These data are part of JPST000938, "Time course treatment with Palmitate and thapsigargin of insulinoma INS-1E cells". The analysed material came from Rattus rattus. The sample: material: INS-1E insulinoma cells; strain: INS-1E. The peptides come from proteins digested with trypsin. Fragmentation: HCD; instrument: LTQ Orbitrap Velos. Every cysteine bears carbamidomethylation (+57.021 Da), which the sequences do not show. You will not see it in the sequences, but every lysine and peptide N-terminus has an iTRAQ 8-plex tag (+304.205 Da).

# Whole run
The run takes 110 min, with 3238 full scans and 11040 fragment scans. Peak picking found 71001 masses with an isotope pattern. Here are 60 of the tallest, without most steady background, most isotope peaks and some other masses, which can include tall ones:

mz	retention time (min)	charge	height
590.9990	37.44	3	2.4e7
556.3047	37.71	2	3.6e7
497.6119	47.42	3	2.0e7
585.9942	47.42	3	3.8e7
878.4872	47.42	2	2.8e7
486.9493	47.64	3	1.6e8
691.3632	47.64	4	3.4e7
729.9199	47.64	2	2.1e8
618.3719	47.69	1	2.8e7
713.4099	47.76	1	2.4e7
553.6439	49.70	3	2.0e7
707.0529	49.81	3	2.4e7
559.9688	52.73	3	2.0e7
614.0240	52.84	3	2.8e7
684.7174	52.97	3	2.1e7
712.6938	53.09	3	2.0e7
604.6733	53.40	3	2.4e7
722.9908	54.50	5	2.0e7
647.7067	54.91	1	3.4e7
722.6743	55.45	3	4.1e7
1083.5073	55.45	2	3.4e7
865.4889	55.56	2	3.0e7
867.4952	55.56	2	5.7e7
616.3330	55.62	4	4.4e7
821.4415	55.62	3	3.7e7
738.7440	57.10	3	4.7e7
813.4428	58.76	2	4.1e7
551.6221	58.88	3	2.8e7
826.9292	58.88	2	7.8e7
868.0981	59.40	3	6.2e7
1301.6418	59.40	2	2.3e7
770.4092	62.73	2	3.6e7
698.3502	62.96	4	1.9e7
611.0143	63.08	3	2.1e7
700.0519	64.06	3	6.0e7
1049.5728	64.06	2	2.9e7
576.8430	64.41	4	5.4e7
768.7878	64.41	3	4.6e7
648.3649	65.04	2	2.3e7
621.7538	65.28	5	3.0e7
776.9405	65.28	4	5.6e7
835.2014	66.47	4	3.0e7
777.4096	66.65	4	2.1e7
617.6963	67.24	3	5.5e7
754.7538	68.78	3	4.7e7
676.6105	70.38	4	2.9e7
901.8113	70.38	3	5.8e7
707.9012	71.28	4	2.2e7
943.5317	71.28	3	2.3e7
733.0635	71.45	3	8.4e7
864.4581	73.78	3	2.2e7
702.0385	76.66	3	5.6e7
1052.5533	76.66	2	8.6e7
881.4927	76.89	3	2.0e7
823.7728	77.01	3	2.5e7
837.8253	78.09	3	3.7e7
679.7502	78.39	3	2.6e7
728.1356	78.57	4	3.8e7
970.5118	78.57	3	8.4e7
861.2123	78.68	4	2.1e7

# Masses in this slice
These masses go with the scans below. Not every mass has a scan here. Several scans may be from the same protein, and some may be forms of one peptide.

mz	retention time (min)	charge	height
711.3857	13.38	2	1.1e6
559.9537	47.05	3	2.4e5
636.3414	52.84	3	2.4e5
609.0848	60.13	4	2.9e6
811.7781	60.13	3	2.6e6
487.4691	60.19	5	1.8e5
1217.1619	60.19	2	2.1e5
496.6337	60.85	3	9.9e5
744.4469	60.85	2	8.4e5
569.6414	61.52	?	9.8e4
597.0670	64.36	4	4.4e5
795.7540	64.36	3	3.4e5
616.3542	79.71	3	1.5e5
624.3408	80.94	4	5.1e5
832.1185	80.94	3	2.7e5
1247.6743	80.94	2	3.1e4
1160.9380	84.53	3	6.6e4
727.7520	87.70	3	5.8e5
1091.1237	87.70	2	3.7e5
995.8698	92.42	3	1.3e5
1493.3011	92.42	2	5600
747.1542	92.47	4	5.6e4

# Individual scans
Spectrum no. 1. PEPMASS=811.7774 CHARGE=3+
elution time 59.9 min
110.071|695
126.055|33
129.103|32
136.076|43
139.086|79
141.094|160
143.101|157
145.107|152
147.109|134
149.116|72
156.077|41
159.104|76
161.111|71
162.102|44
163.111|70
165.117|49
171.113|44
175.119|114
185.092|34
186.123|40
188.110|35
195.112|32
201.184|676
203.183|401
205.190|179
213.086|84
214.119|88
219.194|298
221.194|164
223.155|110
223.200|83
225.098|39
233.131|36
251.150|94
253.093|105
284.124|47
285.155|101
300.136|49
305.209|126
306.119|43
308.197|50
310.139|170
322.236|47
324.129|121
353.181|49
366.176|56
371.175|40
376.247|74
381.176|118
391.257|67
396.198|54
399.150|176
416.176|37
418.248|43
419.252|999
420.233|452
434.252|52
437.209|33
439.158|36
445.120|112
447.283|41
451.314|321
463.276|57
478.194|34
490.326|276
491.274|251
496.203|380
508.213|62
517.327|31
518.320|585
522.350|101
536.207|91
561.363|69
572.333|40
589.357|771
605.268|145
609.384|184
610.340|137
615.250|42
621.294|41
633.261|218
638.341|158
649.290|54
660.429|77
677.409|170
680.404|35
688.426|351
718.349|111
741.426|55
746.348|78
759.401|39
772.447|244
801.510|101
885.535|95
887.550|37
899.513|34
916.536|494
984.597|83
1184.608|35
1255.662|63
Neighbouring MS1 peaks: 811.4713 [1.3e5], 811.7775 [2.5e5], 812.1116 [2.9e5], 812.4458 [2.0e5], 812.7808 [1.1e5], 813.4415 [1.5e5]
Best match: NVAVLDPPDADHLYSAK - 99%
From: Cell division cycle and apoptosis regulator protein 1 (Ccar1, D4A2P1, Rattus norvegicus)
Assigned peaks: immonium H 110.071, immonium Y 136.076, int VA 171.113, int DP-28 185.092, int PP 195.112, int DP 213.086, int HL-28 223.155, int DH-28 225.098, int HL 251.150, int DH 253.093, int PDA 284.124, intact tag 305.209, int DPP 310.139, int ADH 324.129, int DHL 366.176, int PPDA 381.176, a1 391.257, int PDAD 399.150, b1 419.252, int ADHL 437.209, int DADH 439.158, y1 451.314, a2 490.326, int PPDAD 496.203, b2 518.320, y2 522.350, int PDADH 536.207, a3 561.363, b3-17 572.333, b3 589.357, y3 609.384, int PPDADH 633.261, int PDADHL 649.290, a4 660.429, b4 688.426, y11^2 759.401, y4 772.447, b5 801.510, y5 885.535, b6-17 899.513, b6 916.536
Looks chimeric with: DAFPPLPEK (2+), giving b2 491.274, b3 638.341, y3 677.409, y5 887.550, y6 984.597

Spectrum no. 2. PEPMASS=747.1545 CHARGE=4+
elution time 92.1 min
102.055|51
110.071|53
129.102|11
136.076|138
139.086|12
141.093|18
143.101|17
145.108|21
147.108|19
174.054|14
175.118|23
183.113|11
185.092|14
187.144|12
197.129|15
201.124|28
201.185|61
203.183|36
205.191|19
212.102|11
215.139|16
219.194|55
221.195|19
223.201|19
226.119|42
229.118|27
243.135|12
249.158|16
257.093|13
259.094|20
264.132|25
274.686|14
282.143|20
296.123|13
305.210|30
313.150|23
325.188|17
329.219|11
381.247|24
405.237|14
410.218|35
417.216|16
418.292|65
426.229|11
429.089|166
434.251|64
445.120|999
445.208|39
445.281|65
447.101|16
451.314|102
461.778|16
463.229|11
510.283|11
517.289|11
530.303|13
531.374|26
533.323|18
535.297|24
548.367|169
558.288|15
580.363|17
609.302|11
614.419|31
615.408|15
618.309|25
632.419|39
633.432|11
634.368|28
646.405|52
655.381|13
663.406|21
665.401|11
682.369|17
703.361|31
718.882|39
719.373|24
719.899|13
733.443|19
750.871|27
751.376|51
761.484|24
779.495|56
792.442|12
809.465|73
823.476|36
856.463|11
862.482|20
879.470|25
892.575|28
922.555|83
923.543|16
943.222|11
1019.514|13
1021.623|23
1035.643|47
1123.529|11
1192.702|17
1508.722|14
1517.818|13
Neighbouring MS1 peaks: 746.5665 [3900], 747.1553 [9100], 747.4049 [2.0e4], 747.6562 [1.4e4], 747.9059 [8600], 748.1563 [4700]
Best match: ILTFLESTYIPPSYISEM(ox)EK - 99%
From: Nuclear pore membrane glycoprotein 210 (Nup210, P11654, Rattus norvegicus)
Assigned peaks: immonium E 102.055, immonium Y 136.076, intact tag 305.210, b1 418.292, y1 451.314, y5-18^2 463.229, b2 531.374, y2 580.363, b3-18 614.419, b3 632.419, b3+i 633.432, y10-64^2 718.882, y10-64^2+i 719.373, y10^2 750.871, b4-18 761.484, b4 779.495, y4-64 792.442, y4 856.463, y5-64 879.470, b5 892.575, b6 1021.623

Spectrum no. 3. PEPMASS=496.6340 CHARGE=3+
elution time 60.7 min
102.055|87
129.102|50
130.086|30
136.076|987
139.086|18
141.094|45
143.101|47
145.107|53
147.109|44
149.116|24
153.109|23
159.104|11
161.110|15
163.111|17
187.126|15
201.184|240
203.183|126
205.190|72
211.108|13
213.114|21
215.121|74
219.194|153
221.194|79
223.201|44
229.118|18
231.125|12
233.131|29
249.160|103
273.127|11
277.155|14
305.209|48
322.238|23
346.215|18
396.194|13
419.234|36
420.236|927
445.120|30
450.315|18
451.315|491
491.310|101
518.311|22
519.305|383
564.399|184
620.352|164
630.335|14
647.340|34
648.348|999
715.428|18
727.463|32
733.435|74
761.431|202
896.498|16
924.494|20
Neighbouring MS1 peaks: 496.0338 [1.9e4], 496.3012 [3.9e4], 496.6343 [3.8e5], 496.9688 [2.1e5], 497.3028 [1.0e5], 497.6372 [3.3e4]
Best match: DVELYLK - 99%
From: TBC1 domain family, member 13 (Tbc1d13, A0ABK0LAM5, Rattus norvegicus)
Assigned peaks: immonium E 102.055, immonium Y 136.076, int VE-18 211.108, int VE 229.118, int LY-28 249.160, int LY 277.155, intact tag 305.209, b1 420.236, y1 451.315, a2 491.310, b2 519.305, y2 564.399, a3 620.352, b3-18 630.335, b3 648.348, y3 727.463, a4 733.435, b4 761.431, a5 896.498, b5 924.494

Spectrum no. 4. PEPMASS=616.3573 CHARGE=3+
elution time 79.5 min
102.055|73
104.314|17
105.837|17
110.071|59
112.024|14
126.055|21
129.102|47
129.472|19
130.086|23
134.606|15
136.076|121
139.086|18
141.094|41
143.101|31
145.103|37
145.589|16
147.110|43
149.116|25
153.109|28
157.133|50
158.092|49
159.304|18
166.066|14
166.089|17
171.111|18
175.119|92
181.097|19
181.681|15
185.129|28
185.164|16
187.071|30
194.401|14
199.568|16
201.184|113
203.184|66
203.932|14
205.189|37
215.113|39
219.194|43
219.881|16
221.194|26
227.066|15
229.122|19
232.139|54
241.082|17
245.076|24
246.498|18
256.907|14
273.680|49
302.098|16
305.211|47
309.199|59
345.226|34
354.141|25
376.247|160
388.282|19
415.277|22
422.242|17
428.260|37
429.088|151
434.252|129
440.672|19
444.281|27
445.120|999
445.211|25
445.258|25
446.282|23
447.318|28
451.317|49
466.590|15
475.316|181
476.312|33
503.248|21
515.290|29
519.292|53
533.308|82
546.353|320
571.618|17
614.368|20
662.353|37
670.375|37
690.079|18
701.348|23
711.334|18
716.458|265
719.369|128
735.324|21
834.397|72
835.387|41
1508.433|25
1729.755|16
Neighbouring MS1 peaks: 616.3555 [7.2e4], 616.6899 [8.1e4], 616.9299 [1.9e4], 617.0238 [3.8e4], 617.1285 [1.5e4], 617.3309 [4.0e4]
Best match: AVAAVLALDGESTLGR - 99%
From: X-ray repair cross complementing 5 (Xrcc5, A0ABK0LB79, Rattus norvegicus)
Assigned peaks: immonium E 102.055, y1-17 158.092, y1 175.119, y2-17 215.113, y2 232.139, int DGE 302.098, intact tag 305.211, y3 345.226, b1 376.247, y4-18 428.260, y4 446.282, a2 447.318, b2 475.316, b2+i 476.312, y5-18 515.290, y5 533.308, b3 546.353, y6 662.353, y7-18 701.348, b5 716.458, y7 719.369, y8 834.397, y8+i 835.387

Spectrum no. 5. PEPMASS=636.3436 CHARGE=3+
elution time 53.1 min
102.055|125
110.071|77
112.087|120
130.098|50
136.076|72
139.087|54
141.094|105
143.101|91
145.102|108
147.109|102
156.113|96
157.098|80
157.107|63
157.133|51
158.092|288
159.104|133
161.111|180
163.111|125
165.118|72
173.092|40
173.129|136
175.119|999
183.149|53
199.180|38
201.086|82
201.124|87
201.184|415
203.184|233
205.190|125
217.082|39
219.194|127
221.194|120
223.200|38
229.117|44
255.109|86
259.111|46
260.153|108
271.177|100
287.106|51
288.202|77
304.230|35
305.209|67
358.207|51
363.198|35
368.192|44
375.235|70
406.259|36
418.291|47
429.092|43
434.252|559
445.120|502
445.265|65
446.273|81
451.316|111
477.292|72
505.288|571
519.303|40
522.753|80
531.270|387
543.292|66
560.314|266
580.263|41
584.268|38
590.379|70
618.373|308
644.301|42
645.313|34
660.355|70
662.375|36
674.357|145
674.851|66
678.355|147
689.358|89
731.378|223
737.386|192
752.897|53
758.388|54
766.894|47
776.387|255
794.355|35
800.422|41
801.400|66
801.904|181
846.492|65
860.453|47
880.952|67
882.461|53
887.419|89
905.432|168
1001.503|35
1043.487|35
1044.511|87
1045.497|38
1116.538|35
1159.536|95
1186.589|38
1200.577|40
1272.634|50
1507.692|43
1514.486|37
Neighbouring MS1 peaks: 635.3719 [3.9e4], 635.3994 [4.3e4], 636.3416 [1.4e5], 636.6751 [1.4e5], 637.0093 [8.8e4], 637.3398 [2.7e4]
Best match: EALLDRESENASLR - 99%
From: Leucine rich repeat containing 45 (Lrrc45, A0A0G2K878, Rattus norvegicus)
Assigned peaks: immonium E 102.055, immonium R-17 112.087, y1-18 157.107, y1-17 158.092, int SL-28 173.129, y1 175.119, int SL 201.124, int ES 217.082, int LD 229.117, y2-17 271.177, y2 288.202, intact tag 305.209, y3-17 358.207, y3 375.235, a1 406.259, b1 434.252, y4 446.273, a2 477.292, b2 505.288, y9-17^2 522.753, y9^2 531.270, y5-17 543.292, y5 560.314, y10-17^2 580.263, a3 590.379, b3 618.373, b9^2 674.357, b9^2+i 674.851, y6 689.358, b10^2 731.378, y13^2 737.386, y7-18 758.388, b11^2 766.894, y7 776.387, b12-18^2 801.400, b12-17^2 801.904, b5 846.492, y8-18 887.419, y8 905.432, y9-17 1044.511, y9-17+i 1045.497, y10-17 1159.536

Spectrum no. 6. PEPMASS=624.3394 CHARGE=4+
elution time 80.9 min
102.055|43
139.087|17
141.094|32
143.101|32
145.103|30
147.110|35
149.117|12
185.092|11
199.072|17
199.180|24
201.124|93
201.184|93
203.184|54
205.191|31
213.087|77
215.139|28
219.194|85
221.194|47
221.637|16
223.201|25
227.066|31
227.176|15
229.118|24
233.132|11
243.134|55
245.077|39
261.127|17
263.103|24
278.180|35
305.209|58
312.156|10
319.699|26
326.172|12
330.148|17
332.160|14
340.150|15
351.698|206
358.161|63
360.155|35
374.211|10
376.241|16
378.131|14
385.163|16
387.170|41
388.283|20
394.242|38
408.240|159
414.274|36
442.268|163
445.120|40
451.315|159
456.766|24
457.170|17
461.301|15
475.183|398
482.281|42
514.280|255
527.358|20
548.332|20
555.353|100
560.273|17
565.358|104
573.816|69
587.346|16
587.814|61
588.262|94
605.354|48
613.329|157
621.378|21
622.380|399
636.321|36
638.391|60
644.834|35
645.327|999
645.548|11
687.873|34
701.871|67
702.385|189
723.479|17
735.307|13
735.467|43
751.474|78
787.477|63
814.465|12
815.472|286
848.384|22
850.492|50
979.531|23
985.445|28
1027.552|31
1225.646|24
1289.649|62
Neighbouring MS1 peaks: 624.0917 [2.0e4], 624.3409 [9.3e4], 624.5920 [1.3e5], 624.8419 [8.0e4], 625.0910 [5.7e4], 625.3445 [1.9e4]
Best match: HLM(ox)LPDFDLLEDIGNK - 99%
From: X-ray repair cross complementing 5 (Xrcc5, A0ABK0LB79, Rattus norvegicus)
Assigned peaks: immonium E 102.055, int PD-28 185.092, int LL-28 199.180, int DL-28 201.124, int PD 213.087, int LE-28 215.139, b1^2 221.637, int ED-18 227.066, int LL 227.176, int DL 229.118, int LM(ox)-28 233.132, int LE 243.134, int ED 245.077, int LM(ox) 261.127, int DF 263.103, b2^2 278.180, intact tag 305.209, int LPD 326.172, int LED-18 340.150, b3^2 351.698, int LED 358.161, int PDF 360.155, int LM(ox)L 374.211, int DFD 378.131, b4^2 408.240, a1 414.274, b1 442.268, y1 451.315, b5^2 456.766, int PDFD 475.183, b6^2 514.280, a2 527.358, y2-17 548.332, b2 555.353, y2 565.358, b7^2 587.814, int PDFDL 588.262, y3-17 605.354, y3 622.380, b8-18^2 636.321, b3-64 638.391, b8^2 645.327, b9^2 701.871, b3 702.385, y4 735.467, b4-64 751.474, a4 787.477, b4 815.472, y5 850.492, y6 979.531, b6 1027.552, b8-64 1225.646, b8 1289.649

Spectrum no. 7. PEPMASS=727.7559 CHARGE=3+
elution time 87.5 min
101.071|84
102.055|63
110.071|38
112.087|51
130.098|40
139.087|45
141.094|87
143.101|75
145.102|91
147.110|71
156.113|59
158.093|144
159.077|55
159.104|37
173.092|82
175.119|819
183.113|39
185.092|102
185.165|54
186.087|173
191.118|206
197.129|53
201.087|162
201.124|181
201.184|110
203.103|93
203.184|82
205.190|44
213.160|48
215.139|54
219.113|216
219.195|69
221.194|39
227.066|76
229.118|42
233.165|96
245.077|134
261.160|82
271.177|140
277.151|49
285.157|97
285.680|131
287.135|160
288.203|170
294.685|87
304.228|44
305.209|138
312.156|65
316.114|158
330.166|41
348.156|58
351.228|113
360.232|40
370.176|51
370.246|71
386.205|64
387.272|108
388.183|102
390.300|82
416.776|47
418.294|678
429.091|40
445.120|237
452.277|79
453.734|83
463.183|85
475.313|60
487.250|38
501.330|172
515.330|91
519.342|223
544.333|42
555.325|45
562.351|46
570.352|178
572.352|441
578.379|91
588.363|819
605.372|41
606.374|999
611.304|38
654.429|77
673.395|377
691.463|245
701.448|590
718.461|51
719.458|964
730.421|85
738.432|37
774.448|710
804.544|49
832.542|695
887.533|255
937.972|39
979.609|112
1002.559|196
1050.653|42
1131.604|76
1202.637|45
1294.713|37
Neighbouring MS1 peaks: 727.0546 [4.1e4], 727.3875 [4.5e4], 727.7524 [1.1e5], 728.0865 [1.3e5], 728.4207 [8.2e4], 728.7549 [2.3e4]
Best match: LTSIIFAEDITTGQVLR - 90%
From: Nuclear pore membrane glycoprotein 210 (Nup210, P11654, Rattus norvegicus)
Assigned peaks: immonium Q 101.071, immonium E 102.055, immonium R-17 112.087, y1-17 158.093, int TG 159.077, int AE-28 173.092, y1 175.119, int SI-18 183.113, int TT-18 185.092, int VL-28 185.165, int GQ 186.087, int FA-28 191.118, int IT-18 197.129, int AE 201.087, int SI 201.124, int TT 203.103, int VL 213.160, int IT 215.139, int FA 219.113, int ED-18 227.066, int DI 229.118, int IF-28 233.165, int ED 245.077, int IF 261.160, y2-17 271.177, int GQV 285.157, int TGQ 287.135, y2 288.203, intact tag 305.209, int DIT-18 312.156, int AED 316.114, int DIT 330.166, int FAE 348.156, y3-17 370.246, int TGQV 386.205, y3 387.272, int TTGQ 388.183, a1 390.300, b1 418.294, int FAED 463.183, b2-18 501.330, y4 515.330, b2 519.342, y5-17 555.325, y5 572.352, a3 578.379, b3-18 588.363, b3 606.374, y6 673.395, a4 691.463, b4-18 701.448, b4 719.458, y7 774.448, a5 804.544, b5 832.542, y8 887.533, b6 979.609, y9 1002.559, b7 1050.653, y10 1131.604, y11 1202.637, b9 1294.713

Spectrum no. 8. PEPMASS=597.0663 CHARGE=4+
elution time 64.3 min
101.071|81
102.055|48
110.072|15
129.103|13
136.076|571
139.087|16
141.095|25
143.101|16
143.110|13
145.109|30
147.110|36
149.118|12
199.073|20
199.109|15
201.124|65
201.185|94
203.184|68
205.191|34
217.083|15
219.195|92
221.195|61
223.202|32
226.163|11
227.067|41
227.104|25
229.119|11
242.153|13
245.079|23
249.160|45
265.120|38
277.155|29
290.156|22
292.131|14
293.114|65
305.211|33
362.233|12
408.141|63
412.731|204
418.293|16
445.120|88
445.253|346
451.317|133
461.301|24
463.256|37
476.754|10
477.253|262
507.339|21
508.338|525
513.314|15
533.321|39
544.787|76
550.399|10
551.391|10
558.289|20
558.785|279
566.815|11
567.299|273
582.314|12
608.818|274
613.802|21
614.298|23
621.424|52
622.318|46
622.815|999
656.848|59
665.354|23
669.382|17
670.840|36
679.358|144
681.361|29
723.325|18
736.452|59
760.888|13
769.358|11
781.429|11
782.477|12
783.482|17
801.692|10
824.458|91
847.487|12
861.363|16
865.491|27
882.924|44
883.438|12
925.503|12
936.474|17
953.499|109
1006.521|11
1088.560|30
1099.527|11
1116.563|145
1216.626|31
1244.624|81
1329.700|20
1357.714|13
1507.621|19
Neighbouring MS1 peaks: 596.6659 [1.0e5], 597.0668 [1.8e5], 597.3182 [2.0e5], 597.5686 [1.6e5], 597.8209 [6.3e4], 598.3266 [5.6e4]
Best match: RFTDEYQLYEDIGK - 99%
From: Calcium/calmodulin-dependent protein kinase type II subunit beta (Camk2b, P08413, Rattus norvegicus)
Assigned peaks: immonium Q 101.071, immonium E 102.055, immonium Y 136.076, int TD-18 199.073, int DI-28 201.124, int TD 217.083, y1^2 226.163, int DE-18 227.067, int DI 229.119, int QL 242.153, int DE 245.079, int LY-28 249.160, int EY-28 265.120, int LY 277.155, int YQ 292.131, int EY 293.114, intact tag 305.211, int DEY 408.141, b4^2 412.731, y1 451.317, b5^2 477.253, y2 508.338, b6^2 558.785, b7-17^2 614.298, y3 621.424, b7^2 622.815, b8-17^2 670.840, b8^2 679.358, y4 736.452, b9^2 760.888, b4 824.458, y5-18 847.487, y5 865.491, b11^2 882.924, b11^2+i 883.438, a5 925.503, b5-17 936.474, b5 953.499, a6 1088.560, b6-17 1099.527, b6 1116.563, a7 1216.626, b7 1244.624, a8 1329.700, b8 1357.714

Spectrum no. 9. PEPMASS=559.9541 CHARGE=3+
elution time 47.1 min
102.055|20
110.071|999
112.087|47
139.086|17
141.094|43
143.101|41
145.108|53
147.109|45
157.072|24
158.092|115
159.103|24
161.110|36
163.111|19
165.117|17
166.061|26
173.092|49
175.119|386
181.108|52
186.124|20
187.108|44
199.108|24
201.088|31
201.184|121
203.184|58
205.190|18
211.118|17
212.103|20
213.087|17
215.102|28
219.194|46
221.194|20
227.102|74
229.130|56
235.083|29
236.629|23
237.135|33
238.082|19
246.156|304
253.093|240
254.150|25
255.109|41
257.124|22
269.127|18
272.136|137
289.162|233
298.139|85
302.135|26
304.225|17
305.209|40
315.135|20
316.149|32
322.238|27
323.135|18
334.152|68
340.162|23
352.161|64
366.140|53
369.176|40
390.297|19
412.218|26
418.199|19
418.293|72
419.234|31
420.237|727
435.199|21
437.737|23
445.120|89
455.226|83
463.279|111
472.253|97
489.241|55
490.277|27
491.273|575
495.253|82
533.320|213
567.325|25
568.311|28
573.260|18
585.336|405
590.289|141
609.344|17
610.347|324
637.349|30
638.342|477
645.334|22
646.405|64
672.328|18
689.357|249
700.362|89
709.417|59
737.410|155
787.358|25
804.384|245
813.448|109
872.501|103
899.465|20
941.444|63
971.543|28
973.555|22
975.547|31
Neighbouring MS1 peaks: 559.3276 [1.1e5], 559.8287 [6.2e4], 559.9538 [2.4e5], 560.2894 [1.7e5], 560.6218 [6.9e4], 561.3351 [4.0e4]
Best match: DAFVHDVTAENR - 99%
From: Gamma-aminobutyric acid receptor subunit theta (Gabrq, A6KSY1, Rattus norvegicus)
Assigned peaks: immonium E 102.055, immonium H 110.071, immonium R-17 112.087, y1-17 158.092, int TA 173.092, y1 175.119, int DV-28 187.108, int AE 201.088, int DV 215.102, int VH 237.135, int HD 253.093, y2-17 272.136, y2 289.162, int DVT-18 298.139, int TAE 302.135, intact tag 305.209, int AEN 315.135, int DVT 316.149, int VHD 352.161, y3 418.199, b1 420.237, b5^2 437.737, a2 463.279, y4 489.241, b2 491.273, b6^2 495.253, y5-17 573.260, y5 590.289, a3 610.347, b3 638.342, y6-17 672.328, y6 689.357, a4 709.417, b4 737.410, y7-17 787.358, y7 804.384, y8 941.444

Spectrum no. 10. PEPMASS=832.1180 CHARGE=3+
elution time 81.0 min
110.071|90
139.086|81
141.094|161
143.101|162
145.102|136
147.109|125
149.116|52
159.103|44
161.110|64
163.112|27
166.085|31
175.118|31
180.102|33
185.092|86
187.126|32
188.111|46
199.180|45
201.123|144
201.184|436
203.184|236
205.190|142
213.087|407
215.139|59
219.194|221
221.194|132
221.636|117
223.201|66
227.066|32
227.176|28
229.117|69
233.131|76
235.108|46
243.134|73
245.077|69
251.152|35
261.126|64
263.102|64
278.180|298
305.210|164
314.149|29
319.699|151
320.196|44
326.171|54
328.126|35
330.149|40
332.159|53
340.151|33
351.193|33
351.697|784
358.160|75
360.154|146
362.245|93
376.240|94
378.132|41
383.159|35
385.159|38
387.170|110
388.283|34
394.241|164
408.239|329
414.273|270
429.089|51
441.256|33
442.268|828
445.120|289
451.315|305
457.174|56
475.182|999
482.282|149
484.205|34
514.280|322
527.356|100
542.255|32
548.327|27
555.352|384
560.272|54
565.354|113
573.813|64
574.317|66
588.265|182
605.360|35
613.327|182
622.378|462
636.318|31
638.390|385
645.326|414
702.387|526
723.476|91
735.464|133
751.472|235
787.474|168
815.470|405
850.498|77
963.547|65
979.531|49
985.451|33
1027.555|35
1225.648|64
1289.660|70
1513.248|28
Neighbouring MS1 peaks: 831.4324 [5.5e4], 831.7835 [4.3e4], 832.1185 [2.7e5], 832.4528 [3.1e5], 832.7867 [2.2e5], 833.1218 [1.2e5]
The same neutral mass as scan 6, in a different charge state and at about the same time. The peaks in common include that scan's b6^2, b8^2, y1, y2, y3, y4, y5 and y6.
Best match: HLM(ox)LPDFDLLEDIGNK - 99%
From: X-ray repair cross complementing 5 (Xrcc5, A0ABK0LB79, Rattus norvegicus)
Assigned peaks: immonium H 110.071, int PD-28 185.092, int LL-28 199.180, int DL-28 201.123, int PD 213.087, int LE-28 215.139, b1^2 221.636, int ED-18 227.066, int LL 227.176, int DL 229.117, int LM(ox)-28 233.131, int DF-28 235.108, int LE 243.134, int ED 245.077, int LM(ox) 261.126, int DF 263.102, b2^2 278.180, intact tag 305.210, int LPD 326.171, int LED-18 340.151, b3^2 351.697, int LED 358.160, int PDF 360.154, int DFD 378.132, b4^2 408.239, a1 414.273, b1 442.268, y1 451.315, int PDFD 475.182, b6^2 514.280, a2 527.356, y2-17 548.327, b2 555.352, y2 565.354, int PDFDL 588.265, y3 622.378, b8-18^2 636.318, b3-64 638.390, b8^2 645.326, b3 702.387, y4 735.464, b4-64 751.472, a4 787.474, b4 815.470, y5 850.498, b6-64 963.547, y6 979.531, b6 1027.555, b8-64 1225.648

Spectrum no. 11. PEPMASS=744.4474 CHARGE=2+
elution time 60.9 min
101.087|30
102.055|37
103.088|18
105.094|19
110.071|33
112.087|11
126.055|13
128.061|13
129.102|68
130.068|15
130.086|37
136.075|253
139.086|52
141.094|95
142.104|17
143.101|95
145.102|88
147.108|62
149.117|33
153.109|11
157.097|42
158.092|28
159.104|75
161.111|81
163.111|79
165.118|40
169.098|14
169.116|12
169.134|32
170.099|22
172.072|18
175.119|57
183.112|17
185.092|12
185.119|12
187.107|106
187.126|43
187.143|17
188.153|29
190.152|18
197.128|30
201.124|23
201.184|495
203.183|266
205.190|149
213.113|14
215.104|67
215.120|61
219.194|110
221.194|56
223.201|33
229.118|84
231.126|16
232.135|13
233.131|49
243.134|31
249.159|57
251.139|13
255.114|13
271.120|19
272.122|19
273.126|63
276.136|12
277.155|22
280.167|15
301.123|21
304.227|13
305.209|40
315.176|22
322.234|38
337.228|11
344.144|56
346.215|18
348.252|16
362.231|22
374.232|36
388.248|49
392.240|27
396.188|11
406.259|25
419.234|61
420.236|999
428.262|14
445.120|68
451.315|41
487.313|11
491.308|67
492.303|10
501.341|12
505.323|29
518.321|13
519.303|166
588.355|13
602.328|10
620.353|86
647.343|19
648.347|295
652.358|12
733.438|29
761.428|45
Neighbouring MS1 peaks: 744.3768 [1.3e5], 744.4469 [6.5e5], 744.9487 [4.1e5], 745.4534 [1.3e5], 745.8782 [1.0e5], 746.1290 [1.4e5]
The same neutral mass as scan 3, in a different charge state and at about the same time. Shared peaks include that scan's b1, b2, b3, b4 and y1.
Best match: DVELYLK - 98%
From: TBC1 domain family, member 13 (Tbc1d13, A0ABK0LAM5, Rattus norvegicus)
Assigned peaks: immonium E 102.055, immonium Y 136.075, intact tag 305.209, a1 392.240, b1 420.236, y1 451.315, a2 491.308, a2+i 492.303, b2 519.303, a3 620.353, b3 648.347, a4 733.438, b4 761.428

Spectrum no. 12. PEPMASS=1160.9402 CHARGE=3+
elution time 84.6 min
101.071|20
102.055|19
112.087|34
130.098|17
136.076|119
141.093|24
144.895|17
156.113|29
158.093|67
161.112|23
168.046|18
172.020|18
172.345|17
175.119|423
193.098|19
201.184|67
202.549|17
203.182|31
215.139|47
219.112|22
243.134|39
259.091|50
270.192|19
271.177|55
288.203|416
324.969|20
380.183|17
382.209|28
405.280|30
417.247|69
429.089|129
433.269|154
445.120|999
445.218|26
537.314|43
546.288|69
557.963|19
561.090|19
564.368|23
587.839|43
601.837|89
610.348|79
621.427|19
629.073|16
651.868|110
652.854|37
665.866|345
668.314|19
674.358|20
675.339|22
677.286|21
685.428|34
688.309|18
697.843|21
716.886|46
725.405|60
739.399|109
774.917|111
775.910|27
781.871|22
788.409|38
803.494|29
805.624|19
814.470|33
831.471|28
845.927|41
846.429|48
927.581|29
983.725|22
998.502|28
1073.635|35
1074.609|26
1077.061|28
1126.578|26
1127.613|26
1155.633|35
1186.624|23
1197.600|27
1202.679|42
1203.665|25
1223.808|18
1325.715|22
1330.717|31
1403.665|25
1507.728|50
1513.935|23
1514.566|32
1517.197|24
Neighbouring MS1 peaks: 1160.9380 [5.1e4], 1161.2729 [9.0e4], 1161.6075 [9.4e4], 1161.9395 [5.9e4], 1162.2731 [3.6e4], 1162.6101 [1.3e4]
Best match: QLRELEEQFALEAGGYQAGAARLEEELR - 99%
From: Peripherin (Prph, P21807, Rattus norvegicus)
Assigned peaks: immonium Q 101.071, immonium E 102.055, immonium R-17 112.087, immonium Y 136.076, y1-17 158.093, y1 175.119, int EL-28 215.139, int FA 219.112, int EL 243.134, int EE 259.091, y2-18 270.192, y2-17 271.177, y2 288.203, a1 405.280, y3 417.247, b1 433.269, b6^2 537.314, y4 546.288, b7^2 601.837, b8^2 665.866, y5 675.339, b3-17 685.428, b9^2 739.399, b10^2 774.917, y6 788.409, b4-17 814.470, y16^2 845.927, y16^2+i 846.429, b6 1073.635, y10-17 1126.578, y11-17 1197.600, b7 1202.679, b7+i 1203.665, b8 1330.717

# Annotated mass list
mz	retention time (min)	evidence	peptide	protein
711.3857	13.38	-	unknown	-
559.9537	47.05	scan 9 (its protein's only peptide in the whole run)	DAFVHDVTAENR	Gabrq (rests on one peptide)
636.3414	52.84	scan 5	EALLDRESENASLR	Lrrc45
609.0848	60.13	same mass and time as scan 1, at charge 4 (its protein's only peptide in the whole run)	NVAVLDPPDADHLYSAK	Ccar1 (rests on one peptide)
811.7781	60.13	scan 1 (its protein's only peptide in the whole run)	NVAVLDPPDADHLYSAK	Ccar1 (rests on one peptide)
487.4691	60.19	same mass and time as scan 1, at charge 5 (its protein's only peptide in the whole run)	NVAVLDPPDADHLYSAK	Ccar1 (rests on one peptide)
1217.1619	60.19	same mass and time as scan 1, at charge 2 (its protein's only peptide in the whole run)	NVAVLDPPDADHLYSAK	Ccar1 (rests on one peptide)
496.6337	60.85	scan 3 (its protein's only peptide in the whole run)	DVELYLK	Tbc1d13 (rests on one peptide)
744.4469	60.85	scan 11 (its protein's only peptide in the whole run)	DVELYLK	Tbc1d13 (rests on one peptide)
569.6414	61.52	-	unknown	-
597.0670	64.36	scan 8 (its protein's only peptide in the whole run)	RFTDEYQLYEDIGK	Camk2b (rests on one peptide)
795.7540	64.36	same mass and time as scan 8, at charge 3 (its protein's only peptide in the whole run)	RFTDEYQLYEDIGK	Camk2b (rests on one peptide)
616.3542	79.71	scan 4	AVAAVLALDGESTLGR	Xrcc5
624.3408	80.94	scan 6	HLM(ox)LPDFDLLEDIGNK	Xrcc5
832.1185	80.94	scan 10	HLM(ox)LPDFDLLEDIGNK	Xrcc5
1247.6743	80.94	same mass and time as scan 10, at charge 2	HLM(ox)LPDFDLLEDIGNK	Xrcc5
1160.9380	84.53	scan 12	QLRELEEQFALEAGGYQAGAARLEEELR	Prph
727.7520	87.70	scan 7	LTSIIFAEDITTGQVLR	Nup210
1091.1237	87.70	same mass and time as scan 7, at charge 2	LTSIIFAEDITTGQVLR	Nup210
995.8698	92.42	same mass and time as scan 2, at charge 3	ILTFLESTYIPPSYISEM(ox)EK	Nup210
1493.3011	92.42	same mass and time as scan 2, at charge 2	ILTFLESTYIPPSYISEM(ox)EK	Nup210
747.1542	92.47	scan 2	ILTFLESTYIPPSYISEM(ox)EK	Nup210

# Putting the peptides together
- Scans 2 and 7: 2 peptides of Nuclear pore membrane glycoprotein 210 (Nup210, P11654, Rattus norvegicus). These scans cover residues 92-108 and 179-198 of its 1886 residues.
- Scans 4, 6 and 10: 2 peptides of X-ray repair cross complementing 5 (Xrcc5, A0ABK0LB79, Rattus norvegicus). These scans cover residues 24-39 and 226-241 of its 876 residues.